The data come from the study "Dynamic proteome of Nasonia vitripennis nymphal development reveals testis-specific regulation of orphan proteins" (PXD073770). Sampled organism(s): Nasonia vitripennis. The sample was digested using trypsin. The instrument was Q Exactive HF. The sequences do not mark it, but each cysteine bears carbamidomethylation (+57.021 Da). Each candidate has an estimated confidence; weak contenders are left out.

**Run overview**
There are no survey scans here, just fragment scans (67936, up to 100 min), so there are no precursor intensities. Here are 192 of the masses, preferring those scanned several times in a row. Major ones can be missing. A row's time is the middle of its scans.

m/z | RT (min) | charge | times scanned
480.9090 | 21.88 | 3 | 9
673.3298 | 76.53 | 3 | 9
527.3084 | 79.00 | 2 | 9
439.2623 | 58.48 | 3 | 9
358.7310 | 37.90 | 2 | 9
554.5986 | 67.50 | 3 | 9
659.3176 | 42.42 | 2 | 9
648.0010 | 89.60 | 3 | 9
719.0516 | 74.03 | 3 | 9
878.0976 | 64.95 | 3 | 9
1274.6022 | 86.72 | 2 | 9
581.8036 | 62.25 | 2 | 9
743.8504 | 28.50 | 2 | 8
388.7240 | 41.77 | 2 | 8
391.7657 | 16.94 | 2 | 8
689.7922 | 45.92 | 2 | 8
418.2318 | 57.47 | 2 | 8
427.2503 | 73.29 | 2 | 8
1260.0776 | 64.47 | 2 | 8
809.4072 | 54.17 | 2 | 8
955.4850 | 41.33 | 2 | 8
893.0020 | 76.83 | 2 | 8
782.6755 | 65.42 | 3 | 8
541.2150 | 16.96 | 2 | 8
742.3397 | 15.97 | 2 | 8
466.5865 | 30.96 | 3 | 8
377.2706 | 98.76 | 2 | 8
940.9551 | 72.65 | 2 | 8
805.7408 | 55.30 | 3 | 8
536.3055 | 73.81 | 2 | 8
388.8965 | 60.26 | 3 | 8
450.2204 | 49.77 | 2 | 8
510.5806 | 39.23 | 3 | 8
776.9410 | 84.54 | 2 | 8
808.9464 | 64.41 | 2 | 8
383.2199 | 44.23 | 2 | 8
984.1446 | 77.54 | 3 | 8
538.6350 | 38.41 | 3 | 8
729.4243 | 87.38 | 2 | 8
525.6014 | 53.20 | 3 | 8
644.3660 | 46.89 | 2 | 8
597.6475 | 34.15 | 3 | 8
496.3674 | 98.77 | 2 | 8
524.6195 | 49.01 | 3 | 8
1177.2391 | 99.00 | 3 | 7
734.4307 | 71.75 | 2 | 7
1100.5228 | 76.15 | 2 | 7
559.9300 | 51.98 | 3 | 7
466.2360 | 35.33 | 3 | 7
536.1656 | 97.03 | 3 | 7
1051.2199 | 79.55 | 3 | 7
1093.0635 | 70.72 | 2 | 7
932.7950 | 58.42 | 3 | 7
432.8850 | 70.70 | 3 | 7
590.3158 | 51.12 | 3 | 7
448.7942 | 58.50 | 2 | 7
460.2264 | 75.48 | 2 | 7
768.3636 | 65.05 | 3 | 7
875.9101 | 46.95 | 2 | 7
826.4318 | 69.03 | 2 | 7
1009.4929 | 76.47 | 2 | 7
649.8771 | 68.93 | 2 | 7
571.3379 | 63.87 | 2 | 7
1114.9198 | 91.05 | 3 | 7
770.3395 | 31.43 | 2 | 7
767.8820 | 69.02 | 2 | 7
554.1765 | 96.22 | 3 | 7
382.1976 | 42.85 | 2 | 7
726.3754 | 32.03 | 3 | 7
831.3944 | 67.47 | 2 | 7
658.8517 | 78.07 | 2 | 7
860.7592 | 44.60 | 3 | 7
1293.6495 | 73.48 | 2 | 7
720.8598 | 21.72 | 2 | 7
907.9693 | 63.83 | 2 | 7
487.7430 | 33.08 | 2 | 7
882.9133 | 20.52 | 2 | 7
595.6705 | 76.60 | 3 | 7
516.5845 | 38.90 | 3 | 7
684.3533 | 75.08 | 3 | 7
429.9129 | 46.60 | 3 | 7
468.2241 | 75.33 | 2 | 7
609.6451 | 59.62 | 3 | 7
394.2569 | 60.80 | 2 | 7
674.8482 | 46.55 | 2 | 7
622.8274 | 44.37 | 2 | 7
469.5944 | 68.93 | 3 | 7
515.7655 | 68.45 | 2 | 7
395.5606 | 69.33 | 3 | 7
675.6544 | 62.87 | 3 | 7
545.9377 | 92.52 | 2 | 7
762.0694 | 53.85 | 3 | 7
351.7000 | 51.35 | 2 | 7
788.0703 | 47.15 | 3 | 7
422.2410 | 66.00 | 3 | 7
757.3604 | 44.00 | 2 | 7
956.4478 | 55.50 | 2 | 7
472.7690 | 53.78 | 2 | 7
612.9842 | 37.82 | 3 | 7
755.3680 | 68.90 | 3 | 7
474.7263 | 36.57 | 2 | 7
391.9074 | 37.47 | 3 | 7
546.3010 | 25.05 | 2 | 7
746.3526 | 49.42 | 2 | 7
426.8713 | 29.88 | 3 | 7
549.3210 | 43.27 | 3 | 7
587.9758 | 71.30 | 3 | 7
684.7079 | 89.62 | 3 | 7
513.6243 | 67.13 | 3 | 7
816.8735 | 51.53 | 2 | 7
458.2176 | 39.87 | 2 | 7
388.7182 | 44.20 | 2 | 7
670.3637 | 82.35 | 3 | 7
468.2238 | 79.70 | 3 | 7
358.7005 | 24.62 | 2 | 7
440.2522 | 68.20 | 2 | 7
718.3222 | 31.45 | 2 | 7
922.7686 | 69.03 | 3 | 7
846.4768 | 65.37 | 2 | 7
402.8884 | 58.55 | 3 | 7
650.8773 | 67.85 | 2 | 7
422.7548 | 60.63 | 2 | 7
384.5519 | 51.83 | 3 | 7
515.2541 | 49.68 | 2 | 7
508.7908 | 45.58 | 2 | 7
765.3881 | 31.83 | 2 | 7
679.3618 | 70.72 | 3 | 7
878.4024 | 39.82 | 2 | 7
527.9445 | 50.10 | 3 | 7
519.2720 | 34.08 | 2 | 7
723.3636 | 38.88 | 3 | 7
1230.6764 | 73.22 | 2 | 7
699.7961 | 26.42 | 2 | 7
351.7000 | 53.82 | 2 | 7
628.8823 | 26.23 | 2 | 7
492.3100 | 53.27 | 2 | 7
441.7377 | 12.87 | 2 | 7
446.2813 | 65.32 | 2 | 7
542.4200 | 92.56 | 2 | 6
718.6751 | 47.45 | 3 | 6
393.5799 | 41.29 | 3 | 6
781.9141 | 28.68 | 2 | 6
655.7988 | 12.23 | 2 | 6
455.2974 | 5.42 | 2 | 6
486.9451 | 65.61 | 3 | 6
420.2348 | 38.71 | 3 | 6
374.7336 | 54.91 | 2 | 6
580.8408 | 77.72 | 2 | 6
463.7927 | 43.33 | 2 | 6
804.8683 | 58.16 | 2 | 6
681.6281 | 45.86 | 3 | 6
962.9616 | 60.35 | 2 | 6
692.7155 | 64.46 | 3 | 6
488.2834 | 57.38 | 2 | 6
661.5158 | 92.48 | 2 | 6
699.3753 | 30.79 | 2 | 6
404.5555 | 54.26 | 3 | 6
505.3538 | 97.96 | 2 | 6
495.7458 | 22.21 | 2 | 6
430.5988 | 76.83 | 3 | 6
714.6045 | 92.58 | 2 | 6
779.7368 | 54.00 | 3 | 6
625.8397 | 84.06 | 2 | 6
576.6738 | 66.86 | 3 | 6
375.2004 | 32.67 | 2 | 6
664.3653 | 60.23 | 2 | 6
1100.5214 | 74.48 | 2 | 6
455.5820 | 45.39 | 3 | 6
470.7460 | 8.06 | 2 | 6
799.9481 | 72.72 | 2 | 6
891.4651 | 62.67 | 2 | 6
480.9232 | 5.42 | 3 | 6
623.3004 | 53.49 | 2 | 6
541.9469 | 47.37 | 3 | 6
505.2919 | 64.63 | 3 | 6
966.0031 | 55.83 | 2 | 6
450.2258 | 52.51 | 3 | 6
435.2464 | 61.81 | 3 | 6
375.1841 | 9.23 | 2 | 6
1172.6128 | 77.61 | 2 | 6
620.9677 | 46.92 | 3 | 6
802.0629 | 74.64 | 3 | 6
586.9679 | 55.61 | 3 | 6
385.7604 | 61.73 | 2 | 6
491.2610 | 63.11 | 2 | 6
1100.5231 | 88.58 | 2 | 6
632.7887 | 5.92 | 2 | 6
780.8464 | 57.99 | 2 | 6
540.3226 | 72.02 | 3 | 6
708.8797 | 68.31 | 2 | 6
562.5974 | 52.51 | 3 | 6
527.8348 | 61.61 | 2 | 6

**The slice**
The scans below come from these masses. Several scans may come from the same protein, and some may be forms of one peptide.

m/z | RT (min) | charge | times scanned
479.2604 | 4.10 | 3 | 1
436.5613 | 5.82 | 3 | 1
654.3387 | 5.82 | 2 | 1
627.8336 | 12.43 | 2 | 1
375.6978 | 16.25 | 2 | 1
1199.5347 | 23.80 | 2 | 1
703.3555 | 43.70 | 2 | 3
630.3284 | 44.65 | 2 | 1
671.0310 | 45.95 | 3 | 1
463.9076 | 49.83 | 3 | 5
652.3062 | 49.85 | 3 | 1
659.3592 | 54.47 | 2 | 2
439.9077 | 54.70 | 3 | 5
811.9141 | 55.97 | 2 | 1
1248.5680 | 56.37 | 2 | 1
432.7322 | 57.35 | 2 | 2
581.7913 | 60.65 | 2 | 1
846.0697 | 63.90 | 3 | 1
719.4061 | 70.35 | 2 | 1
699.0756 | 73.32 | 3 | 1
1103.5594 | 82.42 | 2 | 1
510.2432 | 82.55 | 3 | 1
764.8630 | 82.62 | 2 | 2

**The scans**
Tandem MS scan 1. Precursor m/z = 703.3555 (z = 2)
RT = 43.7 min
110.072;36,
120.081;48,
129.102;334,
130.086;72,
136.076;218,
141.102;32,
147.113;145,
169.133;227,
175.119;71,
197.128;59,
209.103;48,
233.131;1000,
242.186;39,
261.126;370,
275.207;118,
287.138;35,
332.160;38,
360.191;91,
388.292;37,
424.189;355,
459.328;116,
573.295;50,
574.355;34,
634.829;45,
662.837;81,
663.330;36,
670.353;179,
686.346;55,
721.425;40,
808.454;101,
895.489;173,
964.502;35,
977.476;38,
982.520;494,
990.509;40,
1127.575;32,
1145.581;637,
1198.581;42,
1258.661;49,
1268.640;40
Annotated peaks:
147.113	y1
275.207	y2
388.292	y3
459.328	y4
574.355	y5
721.425	y6
808.454	y7
895.489	y8
982.520	y9
1145.581	y10
573.295	y10^2
1258.661	y11
261.126	b2
424.189	b3
129.102	y1-18
130.086	y1-17
964.502	y9-18
1127.575	y10-18
197.128	b2-64
360.191	b3-64
233.131	a2
242.186	internal LK
120.081	imm F
136.076	imm Y
Best match: M(ox)LYSSSFDALKK
Chance of being right: 99%
Lower-ranked matches: none found
From: ADF-H domain-containing protein (100113672, A0A7M7LJ61)

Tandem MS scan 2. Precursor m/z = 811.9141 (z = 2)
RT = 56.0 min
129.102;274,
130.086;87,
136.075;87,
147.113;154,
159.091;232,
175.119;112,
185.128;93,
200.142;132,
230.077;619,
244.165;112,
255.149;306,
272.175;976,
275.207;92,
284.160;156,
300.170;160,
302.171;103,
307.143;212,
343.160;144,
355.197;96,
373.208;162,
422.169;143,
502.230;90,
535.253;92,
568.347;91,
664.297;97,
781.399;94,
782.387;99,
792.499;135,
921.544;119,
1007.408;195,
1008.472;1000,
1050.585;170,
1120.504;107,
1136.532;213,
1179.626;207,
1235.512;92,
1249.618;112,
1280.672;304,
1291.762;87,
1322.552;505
Annotated peaks:
147.113	y1
275.207	y2
792.499	y7
921.544	y8
1050.585	y9
1179.626	y10
1280.672	y11
230.077	b2
343.160	b3
129.102	y1-18
130.086	y1-17
136.075	imm Y
Best match: DNLTEEEGYALLKK
Chance of being right: 99%
Lower-ranked matches: none found
From: Proteasome subunit beta (100116234, A0A7M7GBC3)

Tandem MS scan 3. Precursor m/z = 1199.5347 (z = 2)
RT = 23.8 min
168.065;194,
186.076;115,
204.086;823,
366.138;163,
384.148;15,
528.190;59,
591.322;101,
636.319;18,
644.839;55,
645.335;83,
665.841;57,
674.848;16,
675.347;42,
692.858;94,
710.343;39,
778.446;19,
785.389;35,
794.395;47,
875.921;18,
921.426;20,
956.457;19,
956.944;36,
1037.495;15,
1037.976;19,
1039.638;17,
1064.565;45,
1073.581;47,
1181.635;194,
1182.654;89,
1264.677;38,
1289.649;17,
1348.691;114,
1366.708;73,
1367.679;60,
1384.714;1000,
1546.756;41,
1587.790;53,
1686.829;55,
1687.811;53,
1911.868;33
Annotated peaks: none
Best match: no peptide assigned

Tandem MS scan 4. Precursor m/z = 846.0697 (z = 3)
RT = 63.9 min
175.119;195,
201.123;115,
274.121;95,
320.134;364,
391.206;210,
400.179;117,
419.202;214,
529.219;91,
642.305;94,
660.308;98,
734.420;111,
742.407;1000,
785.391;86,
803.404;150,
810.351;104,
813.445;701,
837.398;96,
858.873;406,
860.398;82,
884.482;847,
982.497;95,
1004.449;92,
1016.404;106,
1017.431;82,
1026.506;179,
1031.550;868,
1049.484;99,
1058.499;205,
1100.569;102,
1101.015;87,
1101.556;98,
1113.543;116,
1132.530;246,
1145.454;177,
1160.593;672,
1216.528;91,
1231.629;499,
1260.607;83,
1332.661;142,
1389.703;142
Annotated peaks: none
Best match: no confident match

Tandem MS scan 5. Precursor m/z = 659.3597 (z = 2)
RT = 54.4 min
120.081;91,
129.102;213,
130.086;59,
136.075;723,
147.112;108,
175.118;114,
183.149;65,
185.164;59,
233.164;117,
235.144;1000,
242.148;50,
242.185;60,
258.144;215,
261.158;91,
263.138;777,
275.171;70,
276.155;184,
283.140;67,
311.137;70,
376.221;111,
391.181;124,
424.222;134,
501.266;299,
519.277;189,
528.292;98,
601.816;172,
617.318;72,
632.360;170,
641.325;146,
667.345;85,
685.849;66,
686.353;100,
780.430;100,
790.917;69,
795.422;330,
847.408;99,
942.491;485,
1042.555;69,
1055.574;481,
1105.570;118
Annotated peaks:
147.112	y1
276.155	y2
391.181	y3
519.277	y4
632.360	y5
795.422	y6
942.491	y7
1055.574	y8
528.292	y8^2
263.138	b2
376.221	b3
686.353	b5
1042.555	b8
129.102	y1-18
130.086	y1-17
258.144	y2-18
501.266	y4-18
235.144	a2
233.164	internal IF-28
242.185	internal IK
261.158	internal IF
311.137	internal FY
424.222	internal IFY
120.081	imm F
136.075	imm Y
Best match: YVIFYIKDEK
Chance of being right: 99%
Lower-ranked matches: none found
From: ADF-H domain-containing protein (100113672, A0A7M7LJ61)

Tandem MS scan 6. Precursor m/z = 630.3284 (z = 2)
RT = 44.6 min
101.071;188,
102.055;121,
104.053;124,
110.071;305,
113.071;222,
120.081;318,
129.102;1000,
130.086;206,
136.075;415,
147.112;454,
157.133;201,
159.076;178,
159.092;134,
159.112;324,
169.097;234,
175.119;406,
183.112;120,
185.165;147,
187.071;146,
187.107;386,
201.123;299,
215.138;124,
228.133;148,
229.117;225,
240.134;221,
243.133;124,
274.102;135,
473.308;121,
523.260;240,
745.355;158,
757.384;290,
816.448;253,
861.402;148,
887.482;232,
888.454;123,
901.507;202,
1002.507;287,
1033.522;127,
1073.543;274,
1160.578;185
Annotated peaks:
147.112	y1
473.308	y4
816.448	y7
887.482	y8
1002.507	y9
1073.543	y10
1160.578	y11
187.107	b2
129.102	y1-18
130.086	y1-17
169.097	b2-18
240.134	b3-18
159.112	a2
274.102	internal SAD
102.055	imm E
Best match: VSADADEVNVLK
Chance of being right: 99%
Lower-ranked matches: none found
From: Rho GTPase-activating protein 39 (A0A7M7PVC2)

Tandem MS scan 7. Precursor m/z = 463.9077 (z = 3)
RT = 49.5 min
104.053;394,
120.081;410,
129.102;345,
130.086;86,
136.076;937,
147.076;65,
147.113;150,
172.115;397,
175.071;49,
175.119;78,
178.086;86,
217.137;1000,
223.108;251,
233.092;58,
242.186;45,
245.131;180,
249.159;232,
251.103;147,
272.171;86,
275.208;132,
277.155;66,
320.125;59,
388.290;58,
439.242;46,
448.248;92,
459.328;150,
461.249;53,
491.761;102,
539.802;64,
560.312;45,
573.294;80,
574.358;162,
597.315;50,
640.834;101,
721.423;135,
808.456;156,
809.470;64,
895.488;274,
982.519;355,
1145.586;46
Against scan 1, this peptide measures about 16.00 Da lighter. Recurring here: that scan's y4, y5, y6, y7, y8, y9, y10 and y10^2. Shifted by that mass: that scan's b2 to 245.131.
Annotated peaks:
147.113	y1
275.208	y2
388.290	y3
459.328	y4
574.358	y5
721.423	y6
808.456	y7
895.488	y8
448.248	y8^2
982.519	y9
491.761	y9^2
1145.586	y10
573.294	y10^2
245.131	b2
129.102	y1-18
130.086	y1-17
439.242	y8-18^2
217.137	a2
147.076	internal SS-28
175.071	internal SS
223.108	internal YS-28
233.092	internal YS-18
242.186	internal LK
249.159	internal LY-28
251.103	internal YS
277.155	internal LY
104.053	imm M
120.081	imm F
136.076	imm Y
Best match: MLYSSSFDALKK
Chance of being right: 99%
Lower-ranked matches: none found
From: ADF-H domain-containing protein (100113672, A0A7M7LJ61)

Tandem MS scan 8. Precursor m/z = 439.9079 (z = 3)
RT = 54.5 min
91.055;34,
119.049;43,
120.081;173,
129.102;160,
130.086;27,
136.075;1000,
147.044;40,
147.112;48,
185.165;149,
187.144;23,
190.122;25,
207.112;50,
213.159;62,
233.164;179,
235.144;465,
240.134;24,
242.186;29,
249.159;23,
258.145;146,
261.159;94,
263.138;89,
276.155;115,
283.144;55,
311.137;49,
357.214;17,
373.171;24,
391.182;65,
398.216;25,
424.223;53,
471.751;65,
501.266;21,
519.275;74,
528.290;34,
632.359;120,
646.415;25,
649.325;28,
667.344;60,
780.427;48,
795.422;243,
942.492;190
Same neutral mass as scan 5, at another charge and at about the same time. Recurring here: scan 5's y1, y2, y3, y4, y5, y6, y7 and y8^2.
Annotated peaks:
147.112	y1
276.155	y2
391.182	y3
519.275	y4
632.359	y5
795.422	y6
398.216	y6^2
942.492	y7
471.751	y7^2
528.290	y8^2
263.138	b2
129.102	y1-18
130.086	y1-17
258.145	y2-18
373.171	y3-18
501.266	y4-18
235.144	a2
185.165	internal VI-28
213.159	internal VI
233.164	internal IF-28
242.186	internal IK
261.159	internal IF
283.144	internal FY-28
311.137	internal FY
357.214	internal IKD
424.223	internal IFY
120.081	imm F
136.075	imm Y
Best match: YVIFYIKDEK
Chance of being right: 99%
Lower-ranked matches: none found
From: ADF-H domain-containing protein (100113672, A0A7M7LJ61)

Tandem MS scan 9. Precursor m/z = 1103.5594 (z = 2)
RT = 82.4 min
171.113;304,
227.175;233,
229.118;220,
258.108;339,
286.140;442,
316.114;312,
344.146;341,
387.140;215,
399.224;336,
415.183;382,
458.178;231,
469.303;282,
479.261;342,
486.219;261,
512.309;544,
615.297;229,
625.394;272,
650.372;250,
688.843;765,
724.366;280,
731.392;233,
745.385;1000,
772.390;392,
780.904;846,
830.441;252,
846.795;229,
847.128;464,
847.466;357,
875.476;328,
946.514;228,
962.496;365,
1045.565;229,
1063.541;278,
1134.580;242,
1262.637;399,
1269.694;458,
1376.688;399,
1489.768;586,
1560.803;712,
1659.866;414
Annotated peaks:
286.140	b3
615.297	b6
962.496	b9
1063.541	b10
1134.580	b11
1262.637	b12
1376.688	b13
688.843	b13^2
1489.768	b14
745.385	b14^2
1560.803	b15
780.904	b15^2
1659.866	b16
772.390	b15-17^2
171.113	internal GI
229.118	internal DL
258.108	internal DAA
316.114	internal EDA
344.146	internal VED
415.183	internal AVED
Best match: DGITDLPHITAQNLAVEDAAAA
Chance of being right: 90%
Lower-ranked matches: none found
From: Proteasome subunit beta (100116234, A0A7M7GBC3)

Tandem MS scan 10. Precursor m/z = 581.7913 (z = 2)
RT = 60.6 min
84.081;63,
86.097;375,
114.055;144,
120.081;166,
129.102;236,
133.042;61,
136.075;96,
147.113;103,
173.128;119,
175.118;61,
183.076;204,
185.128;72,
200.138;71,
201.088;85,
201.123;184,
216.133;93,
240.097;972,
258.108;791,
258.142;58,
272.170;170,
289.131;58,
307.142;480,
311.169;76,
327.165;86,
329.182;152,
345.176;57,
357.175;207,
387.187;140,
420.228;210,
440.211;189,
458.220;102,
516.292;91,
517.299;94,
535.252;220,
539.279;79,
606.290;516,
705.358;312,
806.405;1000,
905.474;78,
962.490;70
Annotated peaks:
147.113	y1
307.142	y2
420.228	y3
535.252	y4
606.290	y5
705.358	y6
806.405	y7
905.474	y8
962.490	y9
114.055	b1
201.088	b2
258.108	b3
357.175	b4
458.220	b5
129.102	y1-18
289.131	y2-18
183.076	b2-18
240.097	b3-18
440.211	b5-18
539.279	b6-18
329.182	a4
173.128	internal VT-28
201.123	internal VT
258.142	internal GVT
345.176	internal SGVT
387.187	internal TVAD
84.081	imm K-17
86.097	imm L/I
133.042	imm C(cam)
Best match: (ac)-ASGVTVADICK
Chance of being right: 99%
Lower-ranked matches: none found
From: ADF-H domain-containing protein (100113672, A0A7M7LJ61)

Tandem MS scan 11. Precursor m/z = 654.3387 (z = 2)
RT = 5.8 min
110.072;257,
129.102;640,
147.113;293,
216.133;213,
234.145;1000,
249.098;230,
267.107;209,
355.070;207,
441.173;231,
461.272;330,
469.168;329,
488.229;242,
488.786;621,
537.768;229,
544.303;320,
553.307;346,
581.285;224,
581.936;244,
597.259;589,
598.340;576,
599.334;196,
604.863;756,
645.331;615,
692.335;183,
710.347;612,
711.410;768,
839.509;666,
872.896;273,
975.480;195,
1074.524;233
Annotated peaks:
147.113	y1
234.145	y2
461.272	y4
598.340	y5
711.410	y6
839.509	y7
488.786	y8^2
553.307	y9^2
469.168	b4
597.259	b5
710.347	b6
975.480	b8
488.229	b8^2
1074.524	b9
537.768	b9^2
581.285	b10^2
129.102	y1-18
216.133	y2-18
544.303	y9-18^2
692.335	b6-18
441.173	a4
645.331	prec-18^2
249.098	internal EH-18
267.107	internal EH
110.072	imm H
Best match: SDEHKIHQVSK
Chance of being right: 99%
Lower-ranked matches: none found
From: Proteasome subunit beta (100116234, A0A7M7GBC3)

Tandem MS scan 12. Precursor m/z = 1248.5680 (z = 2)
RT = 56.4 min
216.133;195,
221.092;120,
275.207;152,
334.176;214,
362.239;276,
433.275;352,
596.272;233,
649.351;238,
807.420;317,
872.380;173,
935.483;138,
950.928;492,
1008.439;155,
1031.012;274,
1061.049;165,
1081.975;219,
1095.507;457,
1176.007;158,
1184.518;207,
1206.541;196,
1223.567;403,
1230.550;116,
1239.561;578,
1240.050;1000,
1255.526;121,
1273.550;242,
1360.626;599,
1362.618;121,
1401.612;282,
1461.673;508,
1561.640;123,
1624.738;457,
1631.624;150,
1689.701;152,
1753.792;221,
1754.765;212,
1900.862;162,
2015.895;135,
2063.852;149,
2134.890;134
Annotated peaks:
275.207	y2
362.239	y3
433.275	y4
649.351	y6
807.420	y8
935.483	y9
1095.507	y10
1223.567	y11
1360.626	y12
1461.673	y13
1624.738	y14
1753.792	y15
1900.862	y16
950.928	y16^2
1008.439	y17^2
1081.975	y18^2
221.092	b2
334.176	b3
596.272	b5
872.380	b7
1273.550	b10
1401.612	b11
1561.640	b12
1689.701	b13
2063.852	b17
2134.890	b18
1206.541	y11-17
1239.561	prec-18^2
1240.050	prec-17^2
216.133	internal SK
Best match: YGLFDFEYTHQCQGTSEASKK
Chance of being right: 90%
Lower-ranked matches: none found
From: ADF-H domain-containing protein (100113672, A0A7M7LJ61)

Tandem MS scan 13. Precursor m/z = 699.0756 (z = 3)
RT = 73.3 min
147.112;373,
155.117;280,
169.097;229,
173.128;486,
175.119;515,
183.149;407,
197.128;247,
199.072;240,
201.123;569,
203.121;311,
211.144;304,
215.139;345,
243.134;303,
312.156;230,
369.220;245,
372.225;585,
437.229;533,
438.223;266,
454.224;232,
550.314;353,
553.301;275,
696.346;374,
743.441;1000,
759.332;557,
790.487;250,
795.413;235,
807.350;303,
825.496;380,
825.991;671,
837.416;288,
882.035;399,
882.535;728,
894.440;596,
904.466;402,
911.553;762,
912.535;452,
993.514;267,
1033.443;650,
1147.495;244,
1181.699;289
Annotated peaks:
175.119	y1
743.441	y7
372.225	y7^2
825.496	y16^2
882.035	y17^2
1181.699	b11
199.072	b2-18
312.156	b3-18
825.991	y16^2 iso1
882.535	y17^2 iso1
Best match: ESIIATRPISLPAPTVITGR via the M+3 peak
Chance of being right: 90%
Lower-ranked matches: none found
From: Rho GTPase-activating protein 39 (A0A7M7PVC2)

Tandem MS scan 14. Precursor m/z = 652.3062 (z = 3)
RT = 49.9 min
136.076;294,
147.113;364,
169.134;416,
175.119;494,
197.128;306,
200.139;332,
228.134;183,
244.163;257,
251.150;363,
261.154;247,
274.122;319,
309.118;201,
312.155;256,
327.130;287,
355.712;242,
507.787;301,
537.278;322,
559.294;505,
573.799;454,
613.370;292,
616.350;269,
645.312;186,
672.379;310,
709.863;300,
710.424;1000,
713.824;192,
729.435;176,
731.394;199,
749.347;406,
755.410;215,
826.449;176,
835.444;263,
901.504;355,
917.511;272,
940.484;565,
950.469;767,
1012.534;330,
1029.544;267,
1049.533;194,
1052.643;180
Annotated peaks:
175.119	y1
713.824	y12^2
749.347	y13^2
327.130	b3-18
Best match: ESQLADLANHQLADCNR
Chance of being right: 60%
Lower-ranked matches: none found
From: Rho-GAP domain-containing protein (A0A7M7TE40), if the peptide is right

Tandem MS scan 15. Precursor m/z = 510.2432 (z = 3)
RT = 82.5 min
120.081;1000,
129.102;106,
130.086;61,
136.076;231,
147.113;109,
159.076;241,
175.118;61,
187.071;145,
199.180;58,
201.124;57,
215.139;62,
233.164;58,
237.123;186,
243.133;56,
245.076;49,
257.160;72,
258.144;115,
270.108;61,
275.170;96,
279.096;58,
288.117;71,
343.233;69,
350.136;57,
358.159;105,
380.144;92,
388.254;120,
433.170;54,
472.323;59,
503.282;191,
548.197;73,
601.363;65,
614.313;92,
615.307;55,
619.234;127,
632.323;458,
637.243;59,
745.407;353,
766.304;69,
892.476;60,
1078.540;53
Annotated peaks:
147.113	y1
275.170	y2
388.254	y3
503.282	y4
632.323	y5
745.407	y6
892.476	y7
1078.540	y9
187.071	b2
288.117	b3
637.243	b6
129.102	y1-18
130.086	y1-17
257.160	y2-18
258.144	y2-17
614.313	y5-18
270.108	b3-18
433.170	b4-18
548.197	b5-18
619.234	b6-18
766.304	b7-18
159.076	a2
215.139	internal LE-28
243.133	internal LE
245.076	internal ED
279.096	internal YD
350.136	internal YDA
358.159	internal LED
380.144	internal TYD
120.081	imm F
136.076	imm Y
Best match: DATYDAFLEDLQK
Chance of being right: 99%
Lower-ranked matches: none found
From: ADF-H domain-containing protein (100113672, A0A7M7LJ61)

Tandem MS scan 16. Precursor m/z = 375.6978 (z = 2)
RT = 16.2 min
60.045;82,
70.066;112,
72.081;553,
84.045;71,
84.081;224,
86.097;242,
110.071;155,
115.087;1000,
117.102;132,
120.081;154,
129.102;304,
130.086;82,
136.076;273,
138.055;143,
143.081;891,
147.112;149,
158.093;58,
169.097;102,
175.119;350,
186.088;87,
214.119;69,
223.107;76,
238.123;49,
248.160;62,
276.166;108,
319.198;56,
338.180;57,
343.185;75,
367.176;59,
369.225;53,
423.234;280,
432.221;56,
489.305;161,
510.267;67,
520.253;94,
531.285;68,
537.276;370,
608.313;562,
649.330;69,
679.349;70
Annotated peaks:
175.119	y1
276.166	y2
423.234	y3
537.276	y4
608.313	y5
679.349	y6
143.081	b2
214.119	b3
158.093	y1-17
520.253	y4-17
115.087	a2
186.088	internal AN
120.081	imm F
Best match: AAANFTR
Chance of being right: 99%
Lower-ranked matches: none found
From: Proteasome subunit beta (100116234, A0A7M7GBC3)

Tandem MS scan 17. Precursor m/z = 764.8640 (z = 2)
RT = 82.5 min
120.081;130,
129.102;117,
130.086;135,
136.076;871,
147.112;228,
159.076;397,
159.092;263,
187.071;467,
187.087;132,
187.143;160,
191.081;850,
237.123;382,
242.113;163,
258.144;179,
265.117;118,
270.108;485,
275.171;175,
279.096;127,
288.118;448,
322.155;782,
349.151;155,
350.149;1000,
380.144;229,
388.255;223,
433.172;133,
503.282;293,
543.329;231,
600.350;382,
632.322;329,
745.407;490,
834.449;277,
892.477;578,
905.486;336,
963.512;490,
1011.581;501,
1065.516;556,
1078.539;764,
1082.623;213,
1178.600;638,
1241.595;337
The same neutral mass as scan 15, in a different charge state and at about the same time. The peaks in common include scan 15's y1, y2, y3, y4, y5, y6, y7 and y9.
Annotated peaks:
147.112	y1
275.171	y2
388.255	y3
503.282	y4
632.322	y5
745.407	y6
892.477	y7
963.512	y8
1078.539	y9
1241.595	y10
187.071	b2
288.118	b3
129.102	y1-18
130.086	y1-17
258.144	y2-17
270.108	b3-18
433.172	b4-18
159.076	a2
237.123	internal TY-28
265.117	internal TY
279.096	internal YD
380.144	internal TYD
120.081	imm F
136.076	imm Y
Best match: DATYDAFLEDLQK
Chance of being right: 99%
Lower-ranked matches: none found
From: ADF-H domain-containing protein (100113672, A0A7M7LJ61)
Apparently also in the isolation window: YWLCAAYGPWIK, charge 2, m/z 764.38; its peaks: b2 350.149, y4 543.329, y5 600.350, y7 834.449, y8 905.486, y9 1065.516, y10 1178.600

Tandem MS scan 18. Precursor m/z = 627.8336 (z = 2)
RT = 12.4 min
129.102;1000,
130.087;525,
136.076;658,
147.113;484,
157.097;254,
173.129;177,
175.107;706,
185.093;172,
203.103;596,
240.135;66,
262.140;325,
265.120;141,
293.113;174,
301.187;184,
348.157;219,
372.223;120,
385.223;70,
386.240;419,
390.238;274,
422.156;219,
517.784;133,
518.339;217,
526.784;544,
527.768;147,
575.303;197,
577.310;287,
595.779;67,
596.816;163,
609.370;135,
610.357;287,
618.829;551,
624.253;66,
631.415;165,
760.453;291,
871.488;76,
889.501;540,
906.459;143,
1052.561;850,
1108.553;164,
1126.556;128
Annotated peaks:
147.113	y1
262.140	y2
390.238	y3
631.415	y5
760.453	y6
889.501	y7
1052.561	y8
526.784	y8^2
577.310	y9^2
203.103	b2
624.253	b5
1108.553	b9
129.102	y1-18
130.087	y1-17
372.223	y3-18
871.488	y7-18
517.784	y8-18^2
185.093	b2-18
348.157	b3-18
175.107	a2
618.829	prec-18^2
265.120	internal TY
293.113	internal YE
422.156	internal YEE
136.076	imm Y
Best match: TTYEEIKKDK
Chance of being right: 99%
Lower-ranked matches: none found
From: ADF-H domain-containing protein (100113672, A0A7M7LJ61)

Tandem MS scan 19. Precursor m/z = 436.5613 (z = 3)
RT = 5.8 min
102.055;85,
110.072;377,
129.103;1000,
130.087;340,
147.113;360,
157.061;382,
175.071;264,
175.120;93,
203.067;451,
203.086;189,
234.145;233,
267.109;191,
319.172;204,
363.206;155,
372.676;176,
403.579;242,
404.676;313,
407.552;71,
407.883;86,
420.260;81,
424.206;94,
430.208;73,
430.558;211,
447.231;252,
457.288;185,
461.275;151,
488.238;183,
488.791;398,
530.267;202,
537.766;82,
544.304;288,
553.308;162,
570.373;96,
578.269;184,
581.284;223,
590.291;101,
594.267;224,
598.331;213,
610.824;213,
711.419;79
Same neutral mass as scan 11, at another charge and at about the same time. The peaks in common include scan 11's b10^2, y1, y2, y4, y5, y6, y8^2 and y9^2.
Annotated peaks:
147.113	y1
234.145	y2
461.275	y4
598.331	y5
711.419	y6
420.260	y7^2
488.791	y8^2
553.308	y9^2
610.824	y10^2
407.552	y10^3
203.067	b2
424.206	b7^2
488.238	b8^2
537.766	b9^2
581.284	b10^2
129.103	y1-18
130.087	y1-17
544.304	y9-18^2
175.071	a2
430.558	prec-18^3
267.109	internal EH
102.055	imm E
110.072	imm H
407.883	y10^3 iso1
Best match: SDEHKIHQVSK
Chance of being right: 99%
Lower-ranked matches: none found
From: Proteasome subunit beta (100116234, A0A7M7GBC3)

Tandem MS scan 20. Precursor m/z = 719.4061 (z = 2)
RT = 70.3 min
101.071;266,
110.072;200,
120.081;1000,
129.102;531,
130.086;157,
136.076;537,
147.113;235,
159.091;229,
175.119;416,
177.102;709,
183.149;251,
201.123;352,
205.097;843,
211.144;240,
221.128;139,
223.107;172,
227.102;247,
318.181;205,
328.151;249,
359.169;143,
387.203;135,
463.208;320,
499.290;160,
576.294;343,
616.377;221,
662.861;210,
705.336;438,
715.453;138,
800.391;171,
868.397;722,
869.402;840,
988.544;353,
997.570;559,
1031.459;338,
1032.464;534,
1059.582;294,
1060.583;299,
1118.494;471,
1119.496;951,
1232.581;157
Annotated peaks:
147.113	y1
997.570	y10
499.290	y10^2
662.861	y13^2
211.144	b2
129.102	y1-18
130.086	y1-17
201.123	y2-17
183.149	a2
101.071	imm Q
Best match: LPETPQGIAAELAK
Chance of being right: 70%
Lower-ranked matches: none found
From: Rho-GAP domain-containing protein (A0A7M7TE40), if the peptide is right

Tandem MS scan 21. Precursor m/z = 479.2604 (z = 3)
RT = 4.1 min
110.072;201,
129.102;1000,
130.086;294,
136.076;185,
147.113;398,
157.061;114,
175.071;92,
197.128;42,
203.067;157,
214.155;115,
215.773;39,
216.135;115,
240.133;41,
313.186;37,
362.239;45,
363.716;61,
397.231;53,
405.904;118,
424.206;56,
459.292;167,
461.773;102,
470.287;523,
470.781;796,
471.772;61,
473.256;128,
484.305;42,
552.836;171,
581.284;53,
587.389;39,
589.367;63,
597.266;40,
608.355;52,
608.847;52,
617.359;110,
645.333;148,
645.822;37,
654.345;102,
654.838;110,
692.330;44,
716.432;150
Compared with scan 11, this peptide measures about 128.10 Da heavier. Recurring here: that scan's b5, b10^2 and y1. Shifted by that mass, divided by the ion's charge: that scan's y2 to 362.239 (y3 here), y4 to 589.367 (y5 here), y8^2 to 552.836 (y9^2 here), y9^2 to 617.359 (y10^2 here).
Annotated peaks:
147.113	y1
362.239	y3
589.367	y5
363.716	y6^2
484.305	y8^2
552.836	y9^2
617.359	y10^2
203.067	b2
597.266	b5
424.206	b7^2
581.284	b10^2
645.333	b11^2
129.102	y1-18
130.086	y1-17
608.355	y10-18^2
608.847	y10-17^2
692.330	b6-18
175.071	a2
473.256	prec-18^3
110.072	imm H
Best match: SDEHKIHQVSKK
Chance of being right: 99%
Lower-ranked matches: none found
From: Proteasome subunit beta (100116234, A0A7M7GBC3)

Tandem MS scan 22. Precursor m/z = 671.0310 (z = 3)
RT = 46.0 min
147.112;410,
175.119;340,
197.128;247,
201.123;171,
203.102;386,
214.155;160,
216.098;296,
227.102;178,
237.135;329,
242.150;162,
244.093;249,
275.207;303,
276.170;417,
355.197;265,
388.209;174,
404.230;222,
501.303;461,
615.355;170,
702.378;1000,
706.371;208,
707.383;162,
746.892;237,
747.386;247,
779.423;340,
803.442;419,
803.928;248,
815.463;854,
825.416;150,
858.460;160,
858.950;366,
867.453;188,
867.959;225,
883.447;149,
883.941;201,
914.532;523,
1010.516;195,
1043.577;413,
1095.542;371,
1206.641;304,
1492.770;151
Annotated peaks:
175.119	y1
1095.542	b11
Best match: (pyro)-QSAKAAQQAVEVSRATVQR
Chance of being right: 30%
Lower-ranked matches: FKKPNSTEFSDAVTKALK, 5%
From: non-specific serine/threonine protein kinase (A0A7M7QV77), if the peptide is right

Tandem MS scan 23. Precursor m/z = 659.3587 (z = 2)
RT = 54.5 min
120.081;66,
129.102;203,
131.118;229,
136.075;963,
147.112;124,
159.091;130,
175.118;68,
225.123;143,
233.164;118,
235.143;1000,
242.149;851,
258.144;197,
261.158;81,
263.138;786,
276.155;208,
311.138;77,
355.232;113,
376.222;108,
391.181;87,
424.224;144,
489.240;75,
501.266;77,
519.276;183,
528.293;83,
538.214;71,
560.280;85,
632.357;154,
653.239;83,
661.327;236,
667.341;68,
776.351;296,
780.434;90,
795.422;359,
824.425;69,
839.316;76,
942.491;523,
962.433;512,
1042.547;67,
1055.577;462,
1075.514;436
The same neutral mass as scan 8, at another charge and at about the same time. The peaks in common include that scan's y1, y2, y3, y4, y5, y6, y7 and y8^2.
Annotated peaks:
147.112	y1
276.155	y2
391.181	y3
519.276	y4
632.357	y5
795.422	y6
942.491	y7
1055.577	y8
528.293	y8^2
263.138	b2
376.222	b3
129.102	y1-18
258.144	y2-18
501.266	y4-18
235.143	a2
233.164	internal IF-28
261.158	internal IF
311.138	internal FY
424.224	internal IFY
120.081	imm F
136.075	imm Y
Best match: YVIFYIKDEK
Chance of being right: 99%
Lower-ranked matches: none found
From: ADF-H domain-containing protein (100113672, A0A7M7LJ61)

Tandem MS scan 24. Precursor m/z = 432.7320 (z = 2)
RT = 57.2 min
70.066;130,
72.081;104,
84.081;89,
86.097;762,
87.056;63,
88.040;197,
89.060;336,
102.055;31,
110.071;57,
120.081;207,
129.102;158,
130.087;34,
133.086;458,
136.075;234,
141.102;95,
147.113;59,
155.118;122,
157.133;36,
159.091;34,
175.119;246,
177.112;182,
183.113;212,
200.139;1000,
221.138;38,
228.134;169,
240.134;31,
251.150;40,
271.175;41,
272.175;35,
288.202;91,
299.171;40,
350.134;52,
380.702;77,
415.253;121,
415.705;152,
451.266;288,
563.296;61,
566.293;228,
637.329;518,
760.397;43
Annotated peaks:
175.119	y1
288.202	y2
451.266	y3
566.293	y4
637.329	y5
228.134	b2
299.171	b3
87.056	a1
200.139	a2
271.175	a3
350.134	internal ADY
86.097	imm L/I
88.040	imm D
136.075	imm Y
Best match: NLADYLR
Chance of being right: 99%
Lower-ranked matches: none found
From: Proteasome subunit beta (100116234, A0A7M7GBC3)

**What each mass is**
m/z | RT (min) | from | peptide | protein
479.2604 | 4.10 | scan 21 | SDEHKIHQVSKK | Proteasome subunit beta (A0A7M7GBC3)
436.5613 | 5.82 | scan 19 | SDEHKIHQVSK | Proteasome subunit beta (A0A7M7GBC3)
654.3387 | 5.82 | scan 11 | SDEHKIHQVSK | Proteasome subunit beta (A0A7M7GBC3)
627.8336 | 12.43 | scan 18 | TTYEEIKKDK | ADF-H domain-containing protein (A0A7M7LJ61)
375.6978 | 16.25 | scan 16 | AAANFTR | Proteasome subunit beta (A0A7M7GBC3)
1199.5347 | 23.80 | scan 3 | unassigned | -
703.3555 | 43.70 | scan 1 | M(ox)LYSSSFDALKK | ADF-H domain-containing protein (A0A7M7LJ61)
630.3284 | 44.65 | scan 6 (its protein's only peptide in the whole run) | VSADADEVNVLK | Rho GTPase-activating protein 39 (A0A7M7PVC2) (rests on one peptide)
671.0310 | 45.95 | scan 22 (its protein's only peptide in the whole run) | (pyro)-QSAKAAQQAVEVSRATVQR (only a guess) | non-specific serine/threonine protein kinase (A0A7M7QV77), if the peptide is right (rests on one peptide)
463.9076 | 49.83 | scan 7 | MLYSSSFDALKK | ADF-H domain-containing protein (A0A7M7LJ61)
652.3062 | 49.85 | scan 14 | ESQLADLANHQLADCNR (uncertain) | Rho-GAP domain-containing protein (A0A7M7TE40), if the peptide is right
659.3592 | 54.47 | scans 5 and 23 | YVIFYIKDEK | ADF-H domain-containing protein (A0A7M7LJ61)
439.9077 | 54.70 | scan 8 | YVIFYIKDEK | ADF-H domain-containing protein (A0A7M7LJ61)
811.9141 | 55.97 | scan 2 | DNLTEEEGYALLKK | Proteasome subunit beta (A0A7M7GBC3)
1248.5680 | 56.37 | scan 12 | YGLFDFEYTHQCQGTSEASKK | ADF-H domain-containing protein (A0A7M7LJ61)
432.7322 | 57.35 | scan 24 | NLADYLR | Proteasome subunit beta (A0A7M7GBC3)
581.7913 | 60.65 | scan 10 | (ac)-ASGVTVADICK | ADF-H domain-containing protein (A0A7M7LJ61)
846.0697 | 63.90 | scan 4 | unassigned | -
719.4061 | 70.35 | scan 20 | LPETPQGIAAELAK (uncertain) | Rho-GAP domain-containing protein (A0A7M7TE40), if the peptide is right
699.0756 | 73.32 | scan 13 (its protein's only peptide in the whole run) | ESIIATRPISLPAPTVITGR via the M+3 peak | Rho GTPase-activating protein 39 (A0A7M7PVC2) (rests on one peptide)
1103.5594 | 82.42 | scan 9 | DGITDLPHITAQNLAVEDAAAA | Proteasome subunit beta (A0A7M7GBC3)
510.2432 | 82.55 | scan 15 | DATYDAFLEDLQK | ADF-H domain-containing protein (A0A7M7LJ61)
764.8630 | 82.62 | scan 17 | DATYDAFLEDLQK | ADF-H domain-containing protein (A0A7M7LJ61)

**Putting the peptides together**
- Scans 1, 5, 7, 8, 10, 12, 15, 17, 18 and 23: 6 peptides of ADF-H domain-containing protein (100113672, A0A7M7LJ61). These scans cover residues 2-22, 26-35, 46-58, 66-86 and 105-116 of its 148 residues.
- Scans 2, 9, 11, 16, 19, 21 and 24: 6 peptides of Proteasome subunit beta (100116234, A0A7M7GBC3). These scans cover residues 30-41, 79-85, 87-93, 149-162 and 186-207 of its 207 residues.
- Scans 6 and 13: 2 peptides of Rho GTPase-activating protein 39 (A0A7M7PVC2). These scans cover residues 798-817 and 1109-1120 of its 1267 residues.